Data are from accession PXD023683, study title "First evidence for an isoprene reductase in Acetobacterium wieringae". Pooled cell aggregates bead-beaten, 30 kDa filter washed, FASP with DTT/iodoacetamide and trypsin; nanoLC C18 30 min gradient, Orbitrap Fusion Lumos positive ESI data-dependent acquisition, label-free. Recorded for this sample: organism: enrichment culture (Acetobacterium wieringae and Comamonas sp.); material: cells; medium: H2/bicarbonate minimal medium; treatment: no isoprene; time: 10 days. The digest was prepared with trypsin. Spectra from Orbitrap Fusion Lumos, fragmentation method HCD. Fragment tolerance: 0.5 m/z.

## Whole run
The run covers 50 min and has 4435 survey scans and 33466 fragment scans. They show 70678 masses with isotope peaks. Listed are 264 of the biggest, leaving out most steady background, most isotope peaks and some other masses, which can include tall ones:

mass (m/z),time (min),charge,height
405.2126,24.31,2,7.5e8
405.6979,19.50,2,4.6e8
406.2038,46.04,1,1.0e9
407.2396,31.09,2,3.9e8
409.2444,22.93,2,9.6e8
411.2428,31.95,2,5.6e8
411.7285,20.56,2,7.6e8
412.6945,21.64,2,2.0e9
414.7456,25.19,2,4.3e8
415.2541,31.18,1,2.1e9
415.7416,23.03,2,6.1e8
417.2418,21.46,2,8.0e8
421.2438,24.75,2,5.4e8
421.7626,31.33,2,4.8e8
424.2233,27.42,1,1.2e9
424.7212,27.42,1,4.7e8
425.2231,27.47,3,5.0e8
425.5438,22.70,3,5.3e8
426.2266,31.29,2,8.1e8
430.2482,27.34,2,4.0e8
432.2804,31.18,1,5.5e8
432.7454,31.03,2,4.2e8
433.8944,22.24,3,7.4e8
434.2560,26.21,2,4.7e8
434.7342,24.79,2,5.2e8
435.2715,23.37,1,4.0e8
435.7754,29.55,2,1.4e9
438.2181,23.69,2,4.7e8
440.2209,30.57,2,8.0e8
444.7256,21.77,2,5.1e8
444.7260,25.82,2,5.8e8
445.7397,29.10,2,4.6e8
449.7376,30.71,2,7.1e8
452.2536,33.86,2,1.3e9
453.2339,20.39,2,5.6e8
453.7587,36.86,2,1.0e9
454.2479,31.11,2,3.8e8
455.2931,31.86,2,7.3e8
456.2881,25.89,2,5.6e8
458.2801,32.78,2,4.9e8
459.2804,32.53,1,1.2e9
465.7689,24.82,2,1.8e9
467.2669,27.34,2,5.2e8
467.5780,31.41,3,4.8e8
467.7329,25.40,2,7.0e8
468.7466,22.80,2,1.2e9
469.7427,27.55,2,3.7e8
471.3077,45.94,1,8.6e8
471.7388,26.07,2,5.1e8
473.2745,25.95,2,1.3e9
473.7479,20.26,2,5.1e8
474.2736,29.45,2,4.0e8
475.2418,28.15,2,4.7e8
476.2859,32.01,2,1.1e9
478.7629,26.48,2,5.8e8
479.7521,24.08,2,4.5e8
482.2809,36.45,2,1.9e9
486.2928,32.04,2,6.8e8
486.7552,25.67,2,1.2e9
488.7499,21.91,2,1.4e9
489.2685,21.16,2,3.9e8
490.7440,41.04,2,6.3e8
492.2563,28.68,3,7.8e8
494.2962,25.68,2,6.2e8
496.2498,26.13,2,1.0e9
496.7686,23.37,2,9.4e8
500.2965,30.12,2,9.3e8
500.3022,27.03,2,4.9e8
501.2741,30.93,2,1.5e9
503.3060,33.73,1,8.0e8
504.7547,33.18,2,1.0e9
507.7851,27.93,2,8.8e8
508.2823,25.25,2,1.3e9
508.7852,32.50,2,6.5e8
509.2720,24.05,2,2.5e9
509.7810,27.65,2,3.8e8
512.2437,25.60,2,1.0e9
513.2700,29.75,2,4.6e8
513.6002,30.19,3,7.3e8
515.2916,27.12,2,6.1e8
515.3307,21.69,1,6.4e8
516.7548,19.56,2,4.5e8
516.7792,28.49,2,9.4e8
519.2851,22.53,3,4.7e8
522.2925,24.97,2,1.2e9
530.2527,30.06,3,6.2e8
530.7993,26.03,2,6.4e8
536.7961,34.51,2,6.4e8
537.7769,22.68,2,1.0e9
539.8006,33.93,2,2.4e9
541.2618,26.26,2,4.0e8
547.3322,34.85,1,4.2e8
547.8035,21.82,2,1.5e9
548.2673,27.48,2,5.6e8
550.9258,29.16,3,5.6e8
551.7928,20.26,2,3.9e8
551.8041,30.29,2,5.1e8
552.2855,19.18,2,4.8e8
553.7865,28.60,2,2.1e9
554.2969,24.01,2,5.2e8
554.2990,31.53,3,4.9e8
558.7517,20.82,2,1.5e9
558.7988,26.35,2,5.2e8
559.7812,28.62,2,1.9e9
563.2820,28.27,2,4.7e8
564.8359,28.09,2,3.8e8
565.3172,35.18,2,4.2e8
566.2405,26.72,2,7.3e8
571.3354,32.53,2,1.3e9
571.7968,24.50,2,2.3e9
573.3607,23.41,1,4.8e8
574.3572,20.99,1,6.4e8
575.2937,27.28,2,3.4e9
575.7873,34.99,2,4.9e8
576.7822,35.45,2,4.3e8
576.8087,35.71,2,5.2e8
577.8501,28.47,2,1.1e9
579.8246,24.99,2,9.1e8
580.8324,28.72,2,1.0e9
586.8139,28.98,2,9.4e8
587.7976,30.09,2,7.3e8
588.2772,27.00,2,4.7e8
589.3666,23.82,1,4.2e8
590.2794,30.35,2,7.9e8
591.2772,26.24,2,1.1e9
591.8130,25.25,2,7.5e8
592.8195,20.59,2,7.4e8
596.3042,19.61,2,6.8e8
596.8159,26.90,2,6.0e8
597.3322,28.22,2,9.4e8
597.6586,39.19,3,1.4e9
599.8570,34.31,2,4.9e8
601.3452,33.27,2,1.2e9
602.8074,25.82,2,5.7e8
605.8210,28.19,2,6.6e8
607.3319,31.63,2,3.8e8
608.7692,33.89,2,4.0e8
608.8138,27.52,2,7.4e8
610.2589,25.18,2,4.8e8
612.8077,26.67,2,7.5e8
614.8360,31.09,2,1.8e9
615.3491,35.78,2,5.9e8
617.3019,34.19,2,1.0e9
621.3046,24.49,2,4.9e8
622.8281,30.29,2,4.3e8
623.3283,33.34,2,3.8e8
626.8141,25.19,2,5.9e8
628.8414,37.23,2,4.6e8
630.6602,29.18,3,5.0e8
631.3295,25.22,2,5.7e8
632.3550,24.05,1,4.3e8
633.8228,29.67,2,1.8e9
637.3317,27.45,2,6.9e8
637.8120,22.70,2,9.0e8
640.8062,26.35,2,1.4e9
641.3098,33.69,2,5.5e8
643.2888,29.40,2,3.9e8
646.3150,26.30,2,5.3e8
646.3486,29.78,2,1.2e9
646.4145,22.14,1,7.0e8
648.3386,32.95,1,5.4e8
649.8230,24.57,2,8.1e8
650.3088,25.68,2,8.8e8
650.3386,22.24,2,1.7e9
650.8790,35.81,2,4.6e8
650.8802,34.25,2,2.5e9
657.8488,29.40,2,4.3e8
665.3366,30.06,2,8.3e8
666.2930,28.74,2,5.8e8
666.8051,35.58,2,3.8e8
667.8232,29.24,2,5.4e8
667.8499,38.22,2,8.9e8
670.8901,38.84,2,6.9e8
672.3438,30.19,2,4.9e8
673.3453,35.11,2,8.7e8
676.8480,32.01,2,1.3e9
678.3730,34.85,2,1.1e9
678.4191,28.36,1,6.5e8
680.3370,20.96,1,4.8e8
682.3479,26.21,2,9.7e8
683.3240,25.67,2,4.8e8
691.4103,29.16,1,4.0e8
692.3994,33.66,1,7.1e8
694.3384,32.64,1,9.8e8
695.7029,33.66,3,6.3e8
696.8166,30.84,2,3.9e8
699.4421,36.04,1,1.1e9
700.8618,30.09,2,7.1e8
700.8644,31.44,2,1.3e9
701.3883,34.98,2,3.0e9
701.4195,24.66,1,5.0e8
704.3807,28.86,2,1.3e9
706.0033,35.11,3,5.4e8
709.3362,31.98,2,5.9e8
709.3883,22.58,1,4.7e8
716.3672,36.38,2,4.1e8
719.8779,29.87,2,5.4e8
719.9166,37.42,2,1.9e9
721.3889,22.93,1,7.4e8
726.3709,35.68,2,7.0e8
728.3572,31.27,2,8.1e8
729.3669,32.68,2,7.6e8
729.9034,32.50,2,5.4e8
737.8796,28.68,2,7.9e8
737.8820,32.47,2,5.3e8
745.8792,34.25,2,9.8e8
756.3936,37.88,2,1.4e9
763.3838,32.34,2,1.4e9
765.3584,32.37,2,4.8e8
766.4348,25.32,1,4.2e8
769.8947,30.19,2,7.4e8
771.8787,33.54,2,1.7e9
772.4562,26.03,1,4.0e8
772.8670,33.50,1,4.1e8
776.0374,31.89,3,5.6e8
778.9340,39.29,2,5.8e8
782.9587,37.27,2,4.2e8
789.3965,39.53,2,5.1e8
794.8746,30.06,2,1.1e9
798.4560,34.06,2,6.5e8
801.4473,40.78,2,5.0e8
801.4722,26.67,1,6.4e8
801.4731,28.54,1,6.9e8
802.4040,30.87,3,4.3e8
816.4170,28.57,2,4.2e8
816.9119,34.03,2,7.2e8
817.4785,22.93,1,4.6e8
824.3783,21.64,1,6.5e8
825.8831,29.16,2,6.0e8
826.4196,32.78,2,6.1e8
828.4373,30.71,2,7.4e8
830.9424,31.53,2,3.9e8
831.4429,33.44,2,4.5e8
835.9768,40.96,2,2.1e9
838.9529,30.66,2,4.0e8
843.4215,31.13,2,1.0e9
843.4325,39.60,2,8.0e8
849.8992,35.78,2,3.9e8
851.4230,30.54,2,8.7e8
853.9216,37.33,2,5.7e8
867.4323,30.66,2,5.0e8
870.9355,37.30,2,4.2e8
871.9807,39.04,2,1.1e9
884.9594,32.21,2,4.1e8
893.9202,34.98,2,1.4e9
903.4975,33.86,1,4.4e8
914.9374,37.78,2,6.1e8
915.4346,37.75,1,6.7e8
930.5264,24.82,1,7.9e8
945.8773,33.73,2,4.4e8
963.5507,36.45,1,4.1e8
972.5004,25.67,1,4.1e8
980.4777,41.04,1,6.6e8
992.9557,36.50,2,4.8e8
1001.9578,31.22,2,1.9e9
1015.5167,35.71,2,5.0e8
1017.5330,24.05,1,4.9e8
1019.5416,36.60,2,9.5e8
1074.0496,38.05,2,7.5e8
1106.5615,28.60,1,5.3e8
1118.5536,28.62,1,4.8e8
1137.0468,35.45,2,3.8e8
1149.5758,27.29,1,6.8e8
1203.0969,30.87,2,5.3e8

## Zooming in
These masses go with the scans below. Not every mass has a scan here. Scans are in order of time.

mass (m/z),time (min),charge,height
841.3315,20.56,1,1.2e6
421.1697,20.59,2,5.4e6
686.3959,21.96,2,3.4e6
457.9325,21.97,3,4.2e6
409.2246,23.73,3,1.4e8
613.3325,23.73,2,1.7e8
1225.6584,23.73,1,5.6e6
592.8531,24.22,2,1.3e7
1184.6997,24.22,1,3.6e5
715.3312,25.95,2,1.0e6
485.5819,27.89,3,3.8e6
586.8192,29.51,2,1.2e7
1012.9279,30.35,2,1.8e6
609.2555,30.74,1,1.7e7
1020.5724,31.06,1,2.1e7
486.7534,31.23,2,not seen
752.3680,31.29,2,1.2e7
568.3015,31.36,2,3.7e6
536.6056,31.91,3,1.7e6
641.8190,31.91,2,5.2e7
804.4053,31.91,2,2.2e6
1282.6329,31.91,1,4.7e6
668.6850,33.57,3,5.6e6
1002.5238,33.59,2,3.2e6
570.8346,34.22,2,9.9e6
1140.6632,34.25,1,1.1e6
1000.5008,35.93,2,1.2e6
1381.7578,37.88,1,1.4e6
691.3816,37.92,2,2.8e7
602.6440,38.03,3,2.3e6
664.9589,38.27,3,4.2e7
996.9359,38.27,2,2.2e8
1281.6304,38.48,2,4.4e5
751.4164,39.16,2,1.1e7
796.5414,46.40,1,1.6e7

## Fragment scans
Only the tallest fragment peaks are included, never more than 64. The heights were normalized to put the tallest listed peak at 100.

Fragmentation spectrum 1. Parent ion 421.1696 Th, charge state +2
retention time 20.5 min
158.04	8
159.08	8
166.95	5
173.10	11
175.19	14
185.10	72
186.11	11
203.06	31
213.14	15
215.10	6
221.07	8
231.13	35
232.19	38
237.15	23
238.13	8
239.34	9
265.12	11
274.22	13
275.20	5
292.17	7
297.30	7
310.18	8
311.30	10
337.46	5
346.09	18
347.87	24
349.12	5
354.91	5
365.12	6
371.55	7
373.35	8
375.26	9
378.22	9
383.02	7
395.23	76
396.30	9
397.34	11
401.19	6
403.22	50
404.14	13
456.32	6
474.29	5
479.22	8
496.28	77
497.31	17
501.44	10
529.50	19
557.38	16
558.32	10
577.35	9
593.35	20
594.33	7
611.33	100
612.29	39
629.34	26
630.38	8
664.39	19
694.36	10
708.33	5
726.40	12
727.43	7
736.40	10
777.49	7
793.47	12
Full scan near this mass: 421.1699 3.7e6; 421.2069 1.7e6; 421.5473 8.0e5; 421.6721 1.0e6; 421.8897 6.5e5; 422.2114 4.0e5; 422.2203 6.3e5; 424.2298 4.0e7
Sequence: DDDTYGR, probability 99%
Peak identities:
- y1+, 175.19
- a2+, 203.06
- b2-H2O+, 213.14
- y2-NH3+, 215.10
- b2+, 231.13
- y2+, 232.19
- b3+, 346.09
- y3-NH3+, 378.22
- y3+, 395.23
- y3+ 13C, 396.30
- y4-NH3+, 479.22
- y4+, 496.28
- y4+ 13C, 497.31
- y5-H2O+, 593.35
- y5+, 611.33
- y5+ 13C, 612.29
- y6-H2O+, 708.33
- y6+, 726.40
- y6+ 13C, 727.43

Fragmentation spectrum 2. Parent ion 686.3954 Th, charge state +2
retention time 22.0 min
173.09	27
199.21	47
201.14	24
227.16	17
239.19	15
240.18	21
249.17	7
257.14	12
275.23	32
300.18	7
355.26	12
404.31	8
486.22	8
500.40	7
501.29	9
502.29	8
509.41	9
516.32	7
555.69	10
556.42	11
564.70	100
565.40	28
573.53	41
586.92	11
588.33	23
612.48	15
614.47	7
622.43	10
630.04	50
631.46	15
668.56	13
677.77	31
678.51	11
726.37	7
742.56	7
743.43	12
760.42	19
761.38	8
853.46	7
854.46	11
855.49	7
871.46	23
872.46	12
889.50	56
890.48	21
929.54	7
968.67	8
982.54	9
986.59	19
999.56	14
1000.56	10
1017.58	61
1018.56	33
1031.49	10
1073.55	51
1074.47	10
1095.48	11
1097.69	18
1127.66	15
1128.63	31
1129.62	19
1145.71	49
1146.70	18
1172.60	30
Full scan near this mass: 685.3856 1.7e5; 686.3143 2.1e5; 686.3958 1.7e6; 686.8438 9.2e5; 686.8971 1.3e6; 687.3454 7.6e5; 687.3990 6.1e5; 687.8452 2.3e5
Sequence: LIQKEENLEKK, probability 99%
Peak identities:
- a2+, 199.21
- b2+, 227.16
- y2-H2O+, 257.14
- y2+, 275.23
- b3+, 355.26
- y3+, 404.31
- y8++, 509.41
- y9++, 573.53
- b5+, 612.48
- y5-NH3+, 614.47
- y10++, 630.04
- y5+, 631.46
- precursor-H2O++, 677.77
- y6-H2O+, 742.56
- y6-NH3+, 743.43
- y6+, 760.42
- y6+ 13C, 761.38
- b7+, 855.49
- y7-H2O+, 871.46
- y7+, 889.50
- y7+ 13C, 890.48
- b8+, 968.67
- y8-H2O+, 999.56
- y8+, 1017.58
- y8+ 13C, 1018.56
- b9+, 1097.69
- y9-H2O+, 1127.66
- y9-NH3+, 1128.63
- y9-NH3+ 13C, 1129.62
- y9+, 1145.71
- y9+ 13C, 1146.70

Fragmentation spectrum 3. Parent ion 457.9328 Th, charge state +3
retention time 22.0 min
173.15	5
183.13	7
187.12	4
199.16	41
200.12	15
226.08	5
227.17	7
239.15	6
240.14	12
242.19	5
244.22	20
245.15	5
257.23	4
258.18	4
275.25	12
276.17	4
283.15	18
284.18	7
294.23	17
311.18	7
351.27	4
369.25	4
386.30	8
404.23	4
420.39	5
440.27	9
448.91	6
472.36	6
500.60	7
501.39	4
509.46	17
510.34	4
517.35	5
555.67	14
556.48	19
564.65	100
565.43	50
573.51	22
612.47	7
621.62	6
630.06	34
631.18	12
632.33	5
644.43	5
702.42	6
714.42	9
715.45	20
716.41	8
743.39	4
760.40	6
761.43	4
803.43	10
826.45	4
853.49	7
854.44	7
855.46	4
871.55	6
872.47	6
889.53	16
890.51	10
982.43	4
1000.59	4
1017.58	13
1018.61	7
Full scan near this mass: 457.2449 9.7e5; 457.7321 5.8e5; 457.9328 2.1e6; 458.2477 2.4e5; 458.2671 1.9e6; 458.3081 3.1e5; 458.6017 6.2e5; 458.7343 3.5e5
The same neutral mass as scan 2, in a different charge state and at about the same time. Recurring here: scan 2's y2+, y3+, y6+, y7+, y8+, y8++, y9++ and y10++.
Sequence: LIQKEENLEKK, probability 99%
Peak identities:
- a2+, 199.16
- b2+, 227.17
- y2-H2O+, 257.23
- y2+, 275.25
- y3-H2O+, 386.30
- y3+, 404.23
- y8++, 509.46
- y4+, 517.35
- y9++, 573.51
- b5+, 612.47
- y10++, 630.06
- y6+, 760.40
- y7+, 889.53
- y7+ 13C, 890.51
- y8+, 1017.58
- y8+ 13C, 1018.61

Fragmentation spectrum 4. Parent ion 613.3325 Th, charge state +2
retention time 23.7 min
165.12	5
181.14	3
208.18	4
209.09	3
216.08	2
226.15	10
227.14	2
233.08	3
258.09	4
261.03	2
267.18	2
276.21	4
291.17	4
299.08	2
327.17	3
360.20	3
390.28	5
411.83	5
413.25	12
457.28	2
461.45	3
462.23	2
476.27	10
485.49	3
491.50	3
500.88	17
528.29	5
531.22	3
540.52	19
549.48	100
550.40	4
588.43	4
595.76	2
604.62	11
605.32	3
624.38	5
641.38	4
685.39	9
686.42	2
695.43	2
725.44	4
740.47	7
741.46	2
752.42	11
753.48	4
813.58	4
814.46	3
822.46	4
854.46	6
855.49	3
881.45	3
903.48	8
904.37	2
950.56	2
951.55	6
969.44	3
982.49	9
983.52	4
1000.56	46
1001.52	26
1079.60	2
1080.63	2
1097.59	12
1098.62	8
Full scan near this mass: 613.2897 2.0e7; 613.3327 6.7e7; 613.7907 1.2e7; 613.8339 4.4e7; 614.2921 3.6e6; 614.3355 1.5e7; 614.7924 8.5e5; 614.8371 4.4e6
Sequence: KPPYVIDHEK, probability 99%
Peak identities:
- b2-H2O+, 208.18
- b2+, 226.15
- y2-H2O+, 258.09
- y2+, 276.21
- y3+, 413.25
- y8++, 500.88
- y4+, 528.29
- b9++ or y9-H2O++, 540.52
- y9++, 549.48
- precursor-H2O++, 604.62
- y5-NH3+, 624.38
- y5+, 641.38
- y6+, 740.47
- y6+ 13C, 741.46
- b7+, 813.58
- y7+, 903.48
- y7+ 13C, 904.37
- b8+, 950.56
- y8-H2O+, 982.49
- y8+, 1000.56
- y8+ 13C, 1001.52
- y9-NH3+, 1080.63
- y9+, 1097.59
- y9+ 13C, 1098.62

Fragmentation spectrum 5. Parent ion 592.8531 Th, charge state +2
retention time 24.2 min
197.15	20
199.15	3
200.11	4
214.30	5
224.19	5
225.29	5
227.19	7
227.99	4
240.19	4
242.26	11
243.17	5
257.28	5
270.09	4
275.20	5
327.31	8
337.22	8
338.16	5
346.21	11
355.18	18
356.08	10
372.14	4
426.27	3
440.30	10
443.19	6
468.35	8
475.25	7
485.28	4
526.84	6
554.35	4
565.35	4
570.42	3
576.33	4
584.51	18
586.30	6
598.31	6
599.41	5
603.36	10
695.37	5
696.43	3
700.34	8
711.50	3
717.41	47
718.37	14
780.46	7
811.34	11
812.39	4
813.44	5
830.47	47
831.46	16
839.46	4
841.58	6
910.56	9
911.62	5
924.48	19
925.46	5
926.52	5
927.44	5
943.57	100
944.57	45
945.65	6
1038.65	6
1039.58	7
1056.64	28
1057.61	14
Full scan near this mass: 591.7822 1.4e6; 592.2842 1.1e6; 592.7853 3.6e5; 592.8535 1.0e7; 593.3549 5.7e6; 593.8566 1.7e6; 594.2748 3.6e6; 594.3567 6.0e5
Sequence: KILINQEAQK, probability 99%
Peak identities:
- a2+, 214.30
- b2-H2O+, 224.19
- b2-NH3+, 225.29
- b2+, 242.26
- y2-H2O+, 257.28
- y2+, 275.20
- a3+, 327.31
- b3-H2O+, 337.22
- y3+, 346.21
- b3+, 355.18
- a4+, 440.30
- b4+, 468.35
- y4+, 475.25
- b5-NH3+, 565.35
- y5-NH3+, 586.30
- y5+, 603.36
- y6-NH3+, 700.34
- y6+, 717.41
- y6+ 13C, 718.37
- y7-NH3+, 813.44
- y7+, 830.47
- y7+ 13C, 831.46
- b7+, 839.46
- b8+, 910.56
- b8+ 13C, 911.62
- y8+, 943.57
- y8+ 13C, 944.57
- y9-NH3+, 1039.58
- y9+, 1056.64
- y9+ 13C, 1057.61

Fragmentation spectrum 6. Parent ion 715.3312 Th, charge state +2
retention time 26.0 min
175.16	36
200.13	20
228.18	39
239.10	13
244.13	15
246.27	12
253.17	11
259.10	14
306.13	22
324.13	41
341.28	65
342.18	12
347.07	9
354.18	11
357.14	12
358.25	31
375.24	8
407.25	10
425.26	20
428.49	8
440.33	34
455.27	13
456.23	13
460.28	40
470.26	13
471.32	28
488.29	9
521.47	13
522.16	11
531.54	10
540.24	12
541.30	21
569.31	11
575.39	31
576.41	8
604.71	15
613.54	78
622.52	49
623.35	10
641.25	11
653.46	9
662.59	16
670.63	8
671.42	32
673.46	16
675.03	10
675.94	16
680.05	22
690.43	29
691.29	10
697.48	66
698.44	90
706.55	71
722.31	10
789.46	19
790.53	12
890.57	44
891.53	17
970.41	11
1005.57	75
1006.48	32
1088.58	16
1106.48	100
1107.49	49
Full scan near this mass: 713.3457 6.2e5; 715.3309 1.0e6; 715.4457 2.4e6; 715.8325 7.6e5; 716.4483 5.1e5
Sequence: ADHTDTVDDLTAR, probability 99%
Peak identities:
- y1+, 175.16
- y2-H2O+, 228.18
- y2+, 246.27
- b3-H2O+, 306.13
- b3+, 324.13
- b4-H2O+, 407.25
- b4+, 425.26
- y4+, 460.28
- b5-H2O+, 522.16
- b5+, 540.24
- y5+, 575.39
- y5+ 13C, 576.41
- y11++, 622.52
- b6+, 641.25
- y12++, 680.05
- y6+, 690.43
- y6+ 13C, 691.29
- precursor-H2O++, 706.55
- b7-H2O+, 722.31
- y7+, 789.46
- y7+ 13C, 790.53
- y8+, 890.57
- y8+ 13C, 891.53
- b9+, 970.41
- y9+, 1005.57
- y9+ 13C, 1006.48
- y10-H2O+, 1088.58
- y10+, 1106.48
- y10+ 13C, 1107.49

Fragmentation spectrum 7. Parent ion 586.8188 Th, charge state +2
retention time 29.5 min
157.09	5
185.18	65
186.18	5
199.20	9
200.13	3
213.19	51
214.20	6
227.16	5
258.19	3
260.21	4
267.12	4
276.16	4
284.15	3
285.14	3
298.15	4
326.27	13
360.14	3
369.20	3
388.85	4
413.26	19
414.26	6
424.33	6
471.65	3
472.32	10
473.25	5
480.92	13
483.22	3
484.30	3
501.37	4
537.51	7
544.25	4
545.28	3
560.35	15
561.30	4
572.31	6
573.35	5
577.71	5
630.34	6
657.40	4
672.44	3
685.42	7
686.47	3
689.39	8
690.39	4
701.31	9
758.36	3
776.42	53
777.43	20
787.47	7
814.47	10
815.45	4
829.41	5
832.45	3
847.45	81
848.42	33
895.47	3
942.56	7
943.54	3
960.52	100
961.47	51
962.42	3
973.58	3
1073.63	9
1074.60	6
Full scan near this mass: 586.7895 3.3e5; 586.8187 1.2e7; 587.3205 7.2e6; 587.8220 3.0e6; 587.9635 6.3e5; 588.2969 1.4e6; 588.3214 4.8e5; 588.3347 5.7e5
Sequence: VLLASEFHEK, probability 99%
Peak identities:
- a2+, 185.18
- b2+, 213.19
- y2-H2O+, 258.19
- y2+, 276.16
- b3+, 326.27
- y6++, 388.85
- y3+, 413.26
- y3+ 13C, 414.26
- y7++, 424.33
- y8++, 480.92
- b5+, 484.30
- y4+, 560.35
- y4+ 13C, 561.30
- y5-NH3+, 672.44
- y5+, 689.39
- y5+ 13C, 690.39
- y6-H2O+, 758.36
- y6+, 776.42
- y6+ 13C, 777.43
- y7-H2O+, 829.41
- y7+, 847.45
- y7+ 13C, 848.42
- y8-H2O+, 942.56
- y8+, 960.52
- y8+ 13C, 961.47
- y9+, 1073.63
- y9+ 13C, 1074.60

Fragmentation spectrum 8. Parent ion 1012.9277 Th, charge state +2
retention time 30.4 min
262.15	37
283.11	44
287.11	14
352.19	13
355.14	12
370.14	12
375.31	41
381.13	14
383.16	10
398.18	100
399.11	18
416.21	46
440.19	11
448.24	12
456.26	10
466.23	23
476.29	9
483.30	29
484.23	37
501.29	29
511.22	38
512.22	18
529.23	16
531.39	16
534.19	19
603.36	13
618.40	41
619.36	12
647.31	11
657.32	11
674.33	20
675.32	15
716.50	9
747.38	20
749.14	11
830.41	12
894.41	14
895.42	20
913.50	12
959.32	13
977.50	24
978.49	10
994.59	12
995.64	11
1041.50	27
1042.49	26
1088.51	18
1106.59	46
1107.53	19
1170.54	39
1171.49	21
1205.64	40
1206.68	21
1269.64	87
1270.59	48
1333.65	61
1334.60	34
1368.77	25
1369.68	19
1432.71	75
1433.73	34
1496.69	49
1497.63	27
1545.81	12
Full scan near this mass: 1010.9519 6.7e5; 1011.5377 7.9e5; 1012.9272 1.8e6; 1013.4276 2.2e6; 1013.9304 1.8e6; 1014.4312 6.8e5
Sequence: EGNDLYYEM(ox)M(ox)ESGVIDK, probability 99%
Peak identities:
- y2+, 262.15
- b3-H2O+, 283.11
- y3+, 375.31
- b4-H2O+, 398.18
- b4+, 416.21
- y4-H2O+, 456.26
- a5+, 501.29
- b5-H2O+, 511.22
- b5+, 529.23
- y5+, 531.39
- y6+, 618.40
- y6+ 13C, 619.36
- b6-H2O+, 674.33
- y7+, 747.38
- y12++, 749.14
- y8+, 894.41
- y9+, 1041.50
- y10+, 1170.54
- y10+ 13C, 1171.49
- y11+, 1333.65
- y11+ 13C, 1334.60
- y12+, 1496.69
- y12+ 13C, 1497.63

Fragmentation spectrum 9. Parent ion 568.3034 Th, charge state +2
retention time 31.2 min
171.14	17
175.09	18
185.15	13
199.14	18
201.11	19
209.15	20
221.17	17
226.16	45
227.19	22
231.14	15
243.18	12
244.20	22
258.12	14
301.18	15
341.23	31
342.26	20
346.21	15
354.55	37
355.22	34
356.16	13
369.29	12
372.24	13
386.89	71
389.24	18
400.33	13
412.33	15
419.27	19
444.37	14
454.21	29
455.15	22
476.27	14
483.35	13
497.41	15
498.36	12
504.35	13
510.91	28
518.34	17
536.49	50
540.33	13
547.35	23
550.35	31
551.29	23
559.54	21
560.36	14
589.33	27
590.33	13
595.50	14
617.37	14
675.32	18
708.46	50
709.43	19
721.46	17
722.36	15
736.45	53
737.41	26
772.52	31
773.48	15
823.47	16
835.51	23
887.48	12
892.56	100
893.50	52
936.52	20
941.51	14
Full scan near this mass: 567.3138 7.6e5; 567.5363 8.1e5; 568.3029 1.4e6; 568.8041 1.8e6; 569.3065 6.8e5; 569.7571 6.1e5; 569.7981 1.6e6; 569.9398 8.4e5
Sequence: DKGVFAELEK, probability 99%
Peak identities:
- b2-H2O+, 226.16
- b2+, 244.20
- b3+, 301.18
- a4+ or y3-NH3+, 372.24
- y3+, 389.24
- b4+, 400.33
- y9++, 510.91
- y4+, 518.34
- b5+, 547.35
- precursor-H2O++, 559.54
- y5+, 589.33
- y5+ 13C, 590.33
- y6+, 736.45
- y6+ 13C, 737.41
- y7+, 835.51
- y8+, 892.56
- y8+ 13C, 893.50

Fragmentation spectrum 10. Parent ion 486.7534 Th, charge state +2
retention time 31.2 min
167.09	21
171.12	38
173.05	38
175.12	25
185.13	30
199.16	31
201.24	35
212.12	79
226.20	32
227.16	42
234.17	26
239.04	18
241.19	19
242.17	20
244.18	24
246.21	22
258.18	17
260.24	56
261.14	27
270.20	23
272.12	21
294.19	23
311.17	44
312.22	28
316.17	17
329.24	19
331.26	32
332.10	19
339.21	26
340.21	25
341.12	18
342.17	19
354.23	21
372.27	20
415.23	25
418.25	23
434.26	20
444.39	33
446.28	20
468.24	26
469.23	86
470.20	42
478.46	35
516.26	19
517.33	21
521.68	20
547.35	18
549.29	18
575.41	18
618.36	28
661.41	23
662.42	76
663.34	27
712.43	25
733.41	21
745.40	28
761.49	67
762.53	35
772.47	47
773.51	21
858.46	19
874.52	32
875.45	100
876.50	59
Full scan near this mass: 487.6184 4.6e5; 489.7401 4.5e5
Sequence: PNVSEDALK, probability 99%
Peak identities:
- b2+, 212.12
- y2-H2O+, 242.17
- y2+, 260.24
- b3-NH3+, 294.19
- b3+, 311.17
- y3+, 331.26
- y4+, 446.28
- y5+, 575.41
- y6+, 662.42
- y6+ 13C, 663.34
- y7+, 761.49
- y7+ 13C, 762.53
- y8-NH3+, 858.46
- y8+, 875.45
- y8+ 13C, 876.50

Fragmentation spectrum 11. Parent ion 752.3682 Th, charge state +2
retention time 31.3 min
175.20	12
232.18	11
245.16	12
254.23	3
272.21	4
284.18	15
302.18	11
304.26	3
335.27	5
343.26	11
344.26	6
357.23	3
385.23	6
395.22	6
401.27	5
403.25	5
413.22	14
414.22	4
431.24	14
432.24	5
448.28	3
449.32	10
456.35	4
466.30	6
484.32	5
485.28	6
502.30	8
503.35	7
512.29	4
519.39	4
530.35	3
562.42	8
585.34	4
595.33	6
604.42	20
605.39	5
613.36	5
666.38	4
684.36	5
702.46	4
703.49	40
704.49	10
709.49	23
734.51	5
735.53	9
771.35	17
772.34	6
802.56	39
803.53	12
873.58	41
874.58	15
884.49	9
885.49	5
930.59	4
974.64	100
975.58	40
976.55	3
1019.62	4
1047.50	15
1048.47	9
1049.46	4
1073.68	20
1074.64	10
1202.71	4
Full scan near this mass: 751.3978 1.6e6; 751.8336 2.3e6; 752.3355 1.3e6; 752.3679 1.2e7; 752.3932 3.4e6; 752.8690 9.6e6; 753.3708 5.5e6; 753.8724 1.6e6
Sequence: EGDEVTAVVTNVDR, probability 99%
Peak identities:
- y1+, 175.20
- y2-H2O+, 272.21
- b3-H2O+, 284.18
- b3+, 302.18
- a4+, 403.25
- b4-H2O+, 413.22
- b4+, 431.24
- b4+ 13C, 432.24
- y4-H2O+, 485.28
- a5+, 502.30
- y4+, 503.35
- b5-H2O+, 512.29
- b5+, 530.35
- y5+, 604.42
- y5+ 13C, 605.39
- b6-H2O+, 613.36
- b7-H2O+, 684.36
- b7+, 702.46
- y6+, 703.49
- y6+ 13C, 704.49
- y7+, 802.56
- y7+ 13C, 803.53
- y8+, 873.58
- y8+ 13C, 874.58
- y9+, 974.64
- y9+ 13C, 975.58
- y10+, 1073.68
- y10+ 13C, 1074.64
- y11+, 1202.71

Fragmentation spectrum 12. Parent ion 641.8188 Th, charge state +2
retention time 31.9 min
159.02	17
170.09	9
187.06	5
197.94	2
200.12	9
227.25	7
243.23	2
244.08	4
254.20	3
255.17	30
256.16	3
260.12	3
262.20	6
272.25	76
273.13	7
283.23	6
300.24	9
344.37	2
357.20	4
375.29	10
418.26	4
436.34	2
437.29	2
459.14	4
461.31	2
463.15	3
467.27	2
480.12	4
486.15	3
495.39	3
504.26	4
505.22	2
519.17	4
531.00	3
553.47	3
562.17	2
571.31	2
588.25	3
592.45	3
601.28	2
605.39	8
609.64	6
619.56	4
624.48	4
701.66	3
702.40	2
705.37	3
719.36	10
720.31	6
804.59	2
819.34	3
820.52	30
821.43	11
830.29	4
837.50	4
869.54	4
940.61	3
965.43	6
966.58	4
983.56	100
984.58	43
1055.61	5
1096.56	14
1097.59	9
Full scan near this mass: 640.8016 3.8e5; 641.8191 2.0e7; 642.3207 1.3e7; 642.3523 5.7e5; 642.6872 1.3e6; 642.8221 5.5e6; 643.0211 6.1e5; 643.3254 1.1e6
Sequence: WLYTNTELDK, probability 99%
Peak identities:
- y2+, 262.20
- a2+, 272.25
- b2+, 300.24
- y3-H2O+, 357.20
- y3+, 375.29
- y4+, 504.26
- y5+, 605.39
- y6-NH3+, 702.40
- y6+, 719.36
- y6+ 13C, 720.31
- y7+, 820.52
- y7+ 13C, 821.43
- y8-H2O+, 965.43
- y8+, 983.56
- y8+ 13C, 984.58
- y9+, 1096.56
- y9+ 13C, 1097.59

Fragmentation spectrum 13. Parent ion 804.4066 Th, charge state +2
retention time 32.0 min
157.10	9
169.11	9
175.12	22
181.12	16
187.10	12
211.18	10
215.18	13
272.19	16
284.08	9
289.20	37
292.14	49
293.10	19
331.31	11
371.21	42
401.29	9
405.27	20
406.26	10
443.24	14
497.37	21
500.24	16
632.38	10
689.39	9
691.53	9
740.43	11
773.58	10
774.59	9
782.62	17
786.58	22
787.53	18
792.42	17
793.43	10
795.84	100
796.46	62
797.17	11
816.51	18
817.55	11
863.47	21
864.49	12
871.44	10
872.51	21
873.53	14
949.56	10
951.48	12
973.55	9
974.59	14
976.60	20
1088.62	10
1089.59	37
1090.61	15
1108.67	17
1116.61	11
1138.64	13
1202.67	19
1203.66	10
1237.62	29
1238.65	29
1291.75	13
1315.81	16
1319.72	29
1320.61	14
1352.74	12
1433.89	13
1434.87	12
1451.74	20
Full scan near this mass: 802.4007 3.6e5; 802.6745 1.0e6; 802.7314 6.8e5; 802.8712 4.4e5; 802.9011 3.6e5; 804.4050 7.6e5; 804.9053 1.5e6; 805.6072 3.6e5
Sequence: RVDEYEALLTENR, probability 99%
Peak identities:
- y1-H2O+, 157.10
- y1+, 175.12
- y2-NH3+, 272.19
- y2+, 289.20
- b3+, 371.21
- b4+, 500.24
- y5+, 632.38
- b6+, 792.42
- b6+ 13C, 793.43
- precursor-H2O++, 795.84
- y7+, 816.51
- y7+ 13C, 817.55
- b7+, 863.47
- b7+ 13C, 864.49
- b8+, 976.60
- b9+, 1089.59
- y9+, 1108.67
- y10+, 1237.62
- b11+, 1319.72
- b11+ 13C, 1320.61
- y11+, 1352.74
- y12+, 1451.74

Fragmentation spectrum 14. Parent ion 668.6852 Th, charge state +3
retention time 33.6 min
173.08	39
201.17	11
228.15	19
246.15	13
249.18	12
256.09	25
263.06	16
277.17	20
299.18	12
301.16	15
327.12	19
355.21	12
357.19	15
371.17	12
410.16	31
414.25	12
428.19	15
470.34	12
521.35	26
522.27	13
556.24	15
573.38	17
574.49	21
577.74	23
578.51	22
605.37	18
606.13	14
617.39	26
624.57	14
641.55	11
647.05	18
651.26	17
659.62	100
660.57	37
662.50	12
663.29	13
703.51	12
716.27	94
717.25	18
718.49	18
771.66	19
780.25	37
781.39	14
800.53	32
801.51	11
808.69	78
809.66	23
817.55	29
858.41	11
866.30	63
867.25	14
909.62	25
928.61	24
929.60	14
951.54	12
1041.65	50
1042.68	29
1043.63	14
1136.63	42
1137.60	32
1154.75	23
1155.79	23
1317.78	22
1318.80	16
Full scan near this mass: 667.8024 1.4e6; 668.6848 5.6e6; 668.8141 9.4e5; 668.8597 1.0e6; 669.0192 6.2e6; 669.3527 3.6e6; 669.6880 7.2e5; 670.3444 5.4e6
Sequence: DGTDGQLYILQARPETVK, probability 99%
Peak identities:
- b2+, 173.08
- y2+ or a3+, 246.15
- b3-H2O+, 256.09
- b4-H2O+, 371.17
- b5-H2O+, 428.19
- y9++, 521.35
- b6-H2O+, 556.24
- y5+, 573.38
- y15+++ or y10++, 577.74
- y11++, 659.62
- y12++ or b13++, 716.27
- y13++, 780.25
- y7+, 800.53
- y7+ 13C, 801.51
- y14++, 808.69
- y15++, 866.30
- y8+, 928.61
- y9+, 1041.65
- y9+ 13C, 1042.68
- y10+, 1154.75
- y11+, 1317.78
- y11+ 13C, 1318.80

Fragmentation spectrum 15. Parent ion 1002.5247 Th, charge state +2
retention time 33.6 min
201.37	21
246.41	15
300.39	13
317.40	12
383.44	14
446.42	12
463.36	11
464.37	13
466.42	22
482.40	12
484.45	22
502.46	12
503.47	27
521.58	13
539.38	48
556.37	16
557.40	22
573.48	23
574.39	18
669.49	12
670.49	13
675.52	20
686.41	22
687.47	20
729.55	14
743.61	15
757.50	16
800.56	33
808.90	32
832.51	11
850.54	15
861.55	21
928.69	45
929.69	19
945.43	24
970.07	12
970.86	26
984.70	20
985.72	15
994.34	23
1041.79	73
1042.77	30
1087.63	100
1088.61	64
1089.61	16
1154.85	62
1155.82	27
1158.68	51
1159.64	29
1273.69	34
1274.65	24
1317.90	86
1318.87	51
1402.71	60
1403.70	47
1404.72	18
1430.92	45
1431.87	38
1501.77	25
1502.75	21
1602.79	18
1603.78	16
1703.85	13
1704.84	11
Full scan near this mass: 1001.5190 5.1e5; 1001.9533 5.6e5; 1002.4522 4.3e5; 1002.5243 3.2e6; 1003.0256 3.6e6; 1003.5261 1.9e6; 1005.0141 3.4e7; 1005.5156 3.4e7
Same neutral mass as scan 14, in a different charge state and at about the same time. Recurring here: scan 14's y5+, y7+, y8+, y9+, y9++, y10+, y11+ and y14++.
Sequence: DGTDGQLYILQARPETVK, probability 99%
Peak identities:
- y2+, 246.41
- b5+, 446.42
- y9++, 521.58
- b6-H2O+, 556.37
- b6-NH3+, 557.40
- y5+, 573.48
- b6+, 574.39
- b7-H2O+, 669.49
- b7-NH3+, 670.49
- b7+, 687.47
- y6+, 729.55
- y7+, 800.56
- y14++, 808.90
- b8-H2O+, 832.51
- b8+, 850.54
- y8+, 928.69
- y8+ 13C, 929.69
- y17++ or b9-H2O+, 945.43
- y9+, 1041.79
- y9+ 13C, 1042.77
- y10+, 1154.85
- y10+ 13C, 1155.82
- y11+, 1317.90
- y11+ 13C, 1318.87
- y12+, 1430.92

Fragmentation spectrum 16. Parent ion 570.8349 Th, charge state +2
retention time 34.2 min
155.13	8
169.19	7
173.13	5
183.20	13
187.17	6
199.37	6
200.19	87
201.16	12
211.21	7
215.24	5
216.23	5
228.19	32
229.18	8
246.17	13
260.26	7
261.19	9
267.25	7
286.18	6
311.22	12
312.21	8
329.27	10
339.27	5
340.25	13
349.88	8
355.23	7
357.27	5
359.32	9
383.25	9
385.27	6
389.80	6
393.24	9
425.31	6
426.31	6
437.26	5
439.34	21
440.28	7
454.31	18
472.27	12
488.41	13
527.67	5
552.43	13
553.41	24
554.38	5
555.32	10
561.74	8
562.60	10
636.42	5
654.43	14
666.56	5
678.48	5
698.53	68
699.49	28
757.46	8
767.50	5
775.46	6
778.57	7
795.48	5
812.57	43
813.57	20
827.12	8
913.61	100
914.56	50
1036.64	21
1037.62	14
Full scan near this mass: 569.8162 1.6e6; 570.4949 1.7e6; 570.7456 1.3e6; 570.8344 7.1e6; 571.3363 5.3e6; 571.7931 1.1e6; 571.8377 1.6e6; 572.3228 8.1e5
Sequence: NLTNPIEVIK, probability 99%
Peak identities:
- a2+, 200.19
- b2-NH3+, 211.21
- b2+, 228.19
- y2+, 260.26
- b3-H2O+, 311.22
- b3+, 329.27
- y6++, 349.88
- y3+, 359.32
- b4-H2O+, 425.31
- b4-NH3+, 426.31
- y4+, 488.41
- b6-NH3+, 636.42
- y6+, 698.53
- y6+ 13C, 699.49
- y7-NH3+, 795.48
- y7+, 812.57
- y7+ 13C, 813.57
- y8+, 913.61
- y8+ 13C, 914.56

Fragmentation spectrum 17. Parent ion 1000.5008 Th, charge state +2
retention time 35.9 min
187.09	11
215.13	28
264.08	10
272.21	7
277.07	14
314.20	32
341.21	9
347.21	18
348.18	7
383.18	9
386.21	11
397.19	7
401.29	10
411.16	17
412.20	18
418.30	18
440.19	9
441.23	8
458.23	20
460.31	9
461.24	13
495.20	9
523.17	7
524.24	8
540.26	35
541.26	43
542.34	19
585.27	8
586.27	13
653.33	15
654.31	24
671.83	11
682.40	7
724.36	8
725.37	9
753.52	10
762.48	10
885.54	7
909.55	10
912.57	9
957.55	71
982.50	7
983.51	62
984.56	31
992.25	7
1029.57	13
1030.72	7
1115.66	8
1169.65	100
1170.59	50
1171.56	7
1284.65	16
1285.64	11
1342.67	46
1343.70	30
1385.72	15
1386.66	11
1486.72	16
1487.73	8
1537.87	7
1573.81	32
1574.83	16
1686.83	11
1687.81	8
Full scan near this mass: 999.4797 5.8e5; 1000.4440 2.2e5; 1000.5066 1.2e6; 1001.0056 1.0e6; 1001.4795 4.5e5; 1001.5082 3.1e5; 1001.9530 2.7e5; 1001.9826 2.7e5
Sequence: TLVLSTTDPYFTQDGVSR, probability 99%
Peak identities:
- a2+, 187.09
- b2+, 215.13
- b3+, 314.20
- y4-NH3+, 401.29
- y4+, 418.30
- y10++, 585.27
- y7+, 762.48
- y8+, 909.55
- y10+, 1169.65
- y10+ 13C, 1170.59
- y11+, 1284.65
- y11+ 13C, 1285.64
- y12+, 1385.72
- y12+ 13C, 1386.66
- y13+, 1486.72
- y13+ 13C, 1487.73
- y14+, 1573.81
- y14+ 13C, 1574.83
- y15+, 1686.83
- y15+ 13C, 1687.81

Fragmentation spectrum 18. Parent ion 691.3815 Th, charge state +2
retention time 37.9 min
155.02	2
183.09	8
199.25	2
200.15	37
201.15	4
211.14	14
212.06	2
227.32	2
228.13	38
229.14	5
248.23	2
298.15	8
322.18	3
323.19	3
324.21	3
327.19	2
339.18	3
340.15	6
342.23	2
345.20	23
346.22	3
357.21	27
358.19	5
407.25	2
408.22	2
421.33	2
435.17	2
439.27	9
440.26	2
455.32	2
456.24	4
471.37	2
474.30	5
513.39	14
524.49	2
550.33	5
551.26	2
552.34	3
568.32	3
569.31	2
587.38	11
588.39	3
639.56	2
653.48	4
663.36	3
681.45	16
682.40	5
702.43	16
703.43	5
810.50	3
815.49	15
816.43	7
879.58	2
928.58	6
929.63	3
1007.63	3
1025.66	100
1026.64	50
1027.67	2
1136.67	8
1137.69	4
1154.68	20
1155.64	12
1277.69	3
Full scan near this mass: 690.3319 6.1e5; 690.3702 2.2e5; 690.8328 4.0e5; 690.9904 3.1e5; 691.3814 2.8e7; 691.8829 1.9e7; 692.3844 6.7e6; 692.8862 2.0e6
Sequence: NLEPLLDLEPTK, probability 99%
Peak identities:
- a2+, 200.15
- b2-NH3+, 211.14
- b2+, 228.13
- y2+, 248.23
- y3-H2O+, 327.19
- b3-H2O+, 339.18
- b3-NH3+, 340.15
- y3+, 345.20
- b3+, 357.21
- b3+ 13C, 358.19
- y4-H2O+, 456.24
- y4+, 474.30
- y9++, 513.39
- b5-NH3+, 550.33
- b5-NH3+ 13C, 551.26
- y5+, 587.38
- y5+ 13C, 588.39
- b6-NH3+, 663.36
- y6+, 702.43
- y6+ 13C, 703.43
- y7+, 815.49
- y7+ 13C, 816.43
- y8+, 928.58
- y8+ 13C, 929.63
- y9-H2O+, 1007.63
- y9+, 1025.66
- y9+ 13C, 1026.64
- y10-H2O+, 1136.67
- y10+, 1154.68
- y10+ 13C, 1155.64

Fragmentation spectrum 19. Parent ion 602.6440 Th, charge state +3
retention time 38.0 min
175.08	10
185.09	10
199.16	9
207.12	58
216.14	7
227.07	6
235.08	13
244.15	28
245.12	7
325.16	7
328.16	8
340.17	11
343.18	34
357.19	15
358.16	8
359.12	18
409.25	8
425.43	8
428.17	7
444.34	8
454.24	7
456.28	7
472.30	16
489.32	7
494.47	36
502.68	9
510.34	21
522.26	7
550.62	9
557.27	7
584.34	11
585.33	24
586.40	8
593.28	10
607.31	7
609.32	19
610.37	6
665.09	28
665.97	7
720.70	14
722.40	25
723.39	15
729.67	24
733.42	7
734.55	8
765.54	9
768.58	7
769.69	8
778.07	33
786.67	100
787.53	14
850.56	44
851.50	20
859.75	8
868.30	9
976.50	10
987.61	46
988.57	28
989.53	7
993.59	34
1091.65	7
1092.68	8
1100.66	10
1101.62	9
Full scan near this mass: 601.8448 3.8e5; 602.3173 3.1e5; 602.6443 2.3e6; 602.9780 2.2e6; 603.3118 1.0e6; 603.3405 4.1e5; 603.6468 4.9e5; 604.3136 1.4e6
Sequence: AYNEDLIHQLVTAYR, probability 99%
Peak identities:
- y1+, 175.08
- a2+, 207.12
- b2+, 235.08
- y3+, 409.25
- y8++, 494.47
- y4+, 510.34
- b5+, 593.28
- y10++, 607.31
- y5+, 609.32
- y5+ 13C, 610.37
- y11++, 665.09
- y6+, 722.40
- y6+ 13C, 723.39
- y12++, 729.67
- y13++, 786.67
- y7+, 850.56
- y7+ 13C, 851.50
- y14++, 868.30
- y8+, 987.61
- y8+ 13C, 988.57
- y9+, 1100.66

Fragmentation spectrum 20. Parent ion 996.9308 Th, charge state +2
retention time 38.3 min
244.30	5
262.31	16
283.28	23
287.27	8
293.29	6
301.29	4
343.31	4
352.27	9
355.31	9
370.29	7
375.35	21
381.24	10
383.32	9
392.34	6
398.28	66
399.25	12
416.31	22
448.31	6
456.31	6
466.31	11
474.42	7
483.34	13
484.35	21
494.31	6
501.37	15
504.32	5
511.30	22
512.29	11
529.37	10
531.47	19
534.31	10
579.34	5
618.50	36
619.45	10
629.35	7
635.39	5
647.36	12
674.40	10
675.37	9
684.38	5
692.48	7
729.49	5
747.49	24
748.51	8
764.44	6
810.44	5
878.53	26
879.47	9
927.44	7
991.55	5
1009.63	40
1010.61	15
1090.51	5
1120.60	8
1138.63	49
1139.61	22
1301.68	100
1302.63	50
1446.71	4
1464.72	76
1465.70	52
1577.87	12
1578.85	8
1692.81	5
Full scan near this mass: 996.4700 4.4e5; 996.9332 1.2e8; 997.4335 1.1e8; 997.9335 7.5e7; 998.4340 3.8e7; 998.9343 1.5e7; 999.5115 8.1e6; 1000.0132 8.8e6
Compared with scan 8, this peptide measures about 31.99 Da lighter. The peaks in common include that scan's b4+, b5+, y2+, y3+, y5+, y6+ and y7+. Shifted by that mass: scan 8's y9+ to 1009.63, y10+ to 1138.63, y11+ to 1301.68, y12+ to 1464.72.
Sequence: EGNDLYYEMMESGVIDK, probability 99%
Peak identities:
- y2-H2O+, 244.30
- y2+, 262.31
- b3-H2O+, 283.28
- b3+, 301.29
- y3+, 375.35
- b4-H2O+, 398.28
- b4+, 416.31
- y4-H2O+, 456.31
- y4+, 474.42
- a5+, 501.37
- b5-H2O+, 511.30
- b5+, 529.37
- y5+, 531.47
- y6+, 618.50
- y6+ 13C, 619.45
- b6-H2O+, 674.40
- b6+, 692.48
- y7-H2O+, 729.49
- y7+, 747.49
- y7+ 13C, 748.51
- y8+, 878.53
- y8+ 13C, 879.47
- y9-H2O+, 991.55
- y9+, 1009.63
- y9+ 13C, 1010.61
- y10-H2O+, 1120.60
- y10+, 1138.63
- y10+ 13C, 1139.61
- y11+, 1301.68
- y11+ 13C, 1302.63
- y12-H2O+, 1446.71
- y12+, 1464.72
- y12+ 13C, 1465.70
- y13+, 1577.87
- y13+ 13C, 1578.85
- y14+, 1692.81

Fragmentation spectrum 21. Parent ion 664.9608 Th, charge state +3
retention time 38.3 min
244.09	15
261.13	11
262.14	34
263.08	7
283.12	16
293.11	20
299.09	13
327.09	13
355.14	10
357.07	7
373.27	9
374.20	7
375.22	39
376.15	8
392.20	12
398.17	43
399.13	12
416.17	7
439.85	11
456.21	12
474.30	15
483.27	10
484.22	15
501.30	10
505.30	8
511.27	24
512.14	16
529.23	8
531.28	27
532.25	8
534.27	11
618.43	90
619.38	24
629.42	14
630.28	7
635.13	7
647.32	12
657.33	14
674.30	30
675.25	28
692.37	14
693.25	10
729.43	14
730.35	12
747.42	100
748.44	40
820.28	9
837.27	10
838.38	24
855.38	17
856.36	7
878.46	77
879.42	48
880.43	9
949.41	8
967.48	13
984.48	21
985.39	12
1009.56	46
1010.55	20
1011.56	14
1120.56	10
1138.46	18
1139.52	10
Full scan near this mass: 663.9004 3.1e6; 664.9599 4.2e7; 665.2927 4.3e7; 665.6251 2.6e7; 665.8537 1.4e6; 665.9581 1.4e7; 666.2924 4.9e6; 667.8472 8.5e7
Same neutral mass as scan 20, in a different charge state and at about the same time. The peaks in common include that scan's y3+, y4+, y5+, y6+, y7+, y8+, y9+ and y10+.
Sequence: EGNDLYYEMMESGVIDK, probability 90%
Peak identities:
- y2+, 262.14
- b3-H2O+, 283.12
- y3+, 375.22
- y3+ 13C, 376.15
- b4-H2O+, 398.17
- b4+, 416.17
- y8++, 439.85
- y4+, 474.30
- a5+, 501.30
- y9++, 505.30
- b5-H2O+, 511.27
- b5+, 529.23
- y5+, 531.28
- y5+ 13C, 532.25
- y6+, 618.43
- y6+ 13C, 619.38
- b6-H2O+, 674.30
- b6+, 692.37
- y7-H2O+, 729.43
- y7+, 747.42
- y7+ 13C, 748.44
- b7+, 855.38
- b7+ 13C, 856.36
- y8+, 878.46
- y8+ 13C, 879.42
- b8+, 984.48
- b8+ 13C, 985.39
- y9+, 1009.56
- y9+ 13C, 1010.55
- y10-H2O+, 1120.56
- y10+, 1138.46
- y10+ 13C, 1139.52

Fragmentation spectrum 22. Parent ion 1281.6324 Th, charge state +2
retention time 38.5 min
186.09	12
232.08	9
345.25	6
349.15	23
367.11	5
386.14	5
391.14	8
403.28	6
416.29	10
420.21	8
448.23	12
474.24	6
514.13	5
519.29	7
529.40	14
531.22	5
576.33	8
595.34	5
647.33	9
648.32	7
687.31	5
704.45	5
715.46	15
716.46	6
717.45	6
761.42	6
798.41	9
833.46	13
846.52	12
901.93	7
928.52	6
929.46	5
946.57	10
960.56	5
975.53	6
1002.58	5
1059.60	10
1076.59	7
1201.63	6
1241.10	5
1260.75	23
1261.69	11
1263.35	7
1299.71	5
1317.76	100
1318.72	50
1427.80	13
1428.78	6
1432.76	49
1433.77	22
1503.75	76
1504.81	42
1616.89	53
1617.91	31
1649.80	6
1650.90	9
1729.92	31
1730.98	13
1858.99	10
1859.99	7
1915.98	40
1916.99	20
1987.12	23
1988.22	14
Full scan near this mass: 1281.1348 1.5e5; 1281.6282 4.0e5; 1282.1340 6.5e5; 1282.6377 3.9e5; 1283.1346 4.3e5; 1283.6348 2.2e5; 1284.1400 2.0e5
Sequence: GQYVQAGEIIADGPSTEMGELALGR, probability 99%
Peak identities:
- b2+, 186.09
- y2+, 232.08
- y3+, 345.25
- b3+, 349.15
- y4+, 416.29
- a4+, 420.21
- b4+, 448.23
- y5+, 529.40
- b5+, 576.33
- b6+, 647.33
- b7-NH3+, 687.31
- b7+, 704.45
- y7+, 715.46
- y7+ 13C, 716.46
- b8+, 833.46
- y8+, 846.52
- b9-H2O+, 928.52
- b9+, 946.57
- y9+, 975.53
- b10+, 1059.60
- y10+, 1076.59
- y12+, 1260.75
- y12+ 13C, 1261.69
- y13-H2O+, 1299.71
- y13+, 1317.76
- y13+ 13C, 1318.72
- y14+, 1432.76
- y14+ 13C, 1433.77
- y15+, 1503.75
- y15+ 13C, 1504.81
- y16+, 1616.89
- y16+ 13C, 1617.91
- y17+, 1729.92
- y17+ 13C, 1730.98
- y18+, 1858.99
- y18+ 13C, 1859.99
- y19+, 1915.98
- y19+ 13C, 1916.99
- y20+, 1987.12
- y20+ 13C, 1988.22

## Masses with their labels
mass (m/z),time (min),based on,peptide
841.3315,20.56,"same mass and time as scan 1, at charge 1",DDDTYGR
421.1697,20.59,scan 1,DDDTYGR
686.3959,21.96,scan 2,LIQKEENLEKK
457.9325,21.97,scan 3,LIQKEENLEKK
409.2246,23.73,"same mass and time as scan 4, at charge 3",KPPYVIDHEK
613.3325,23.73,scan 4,KPPYVIDHEK
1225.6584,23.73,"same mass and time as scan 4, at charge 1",KPPYVIDHEK
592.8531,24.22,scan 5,KILINQEAQK
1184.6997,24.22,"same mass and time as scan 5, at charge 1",KILINQEAQK
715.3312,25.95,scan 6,ADHTDTVDDLTAR
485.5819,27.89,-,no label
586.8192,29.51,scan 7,VLLASEFHEK
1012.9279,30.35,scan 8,EGNDLYYEM(ox)M(ox)ESGVIDK
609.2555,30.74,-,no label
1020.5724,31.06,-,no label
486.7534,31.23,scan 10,PNVSEDALK
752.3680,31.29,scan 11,EGDEVTAVVTNVDR
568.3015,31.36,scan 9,DKGVFAELEK
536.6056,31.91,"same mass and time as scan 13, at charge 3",RVDEYEALLTENR
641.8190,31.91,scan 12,WLYTNTELDK
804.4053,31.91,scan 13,RVDEYEALLTENR
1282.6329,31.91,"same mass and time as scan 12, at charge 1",WLYTNTELDK
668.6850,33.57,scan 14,DGTDGQLYILQARPETVK
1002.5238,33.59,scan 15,DGTDGQLYILQARPETVK
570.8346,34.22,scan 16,NLTNPIEVIK
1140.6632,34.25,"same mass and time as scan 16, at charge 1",NLTNPIEVIK
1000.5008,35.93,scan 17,TLVLSTTDPYFTQDGVSR
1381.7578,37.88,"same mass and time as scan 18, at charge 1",NLEPLLDLEPTK
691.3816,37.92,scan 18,NLEPLLDLEPTK
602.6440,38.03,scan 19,AYNEDLIHQLVTAYR
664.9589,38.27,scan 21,EGNDLYYEMMESGVIDK
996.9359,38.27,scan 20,EGNDLYYEMMESGVIDK
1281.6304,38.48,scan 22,GQYVQAGEIIADGPSTEMGELALGR
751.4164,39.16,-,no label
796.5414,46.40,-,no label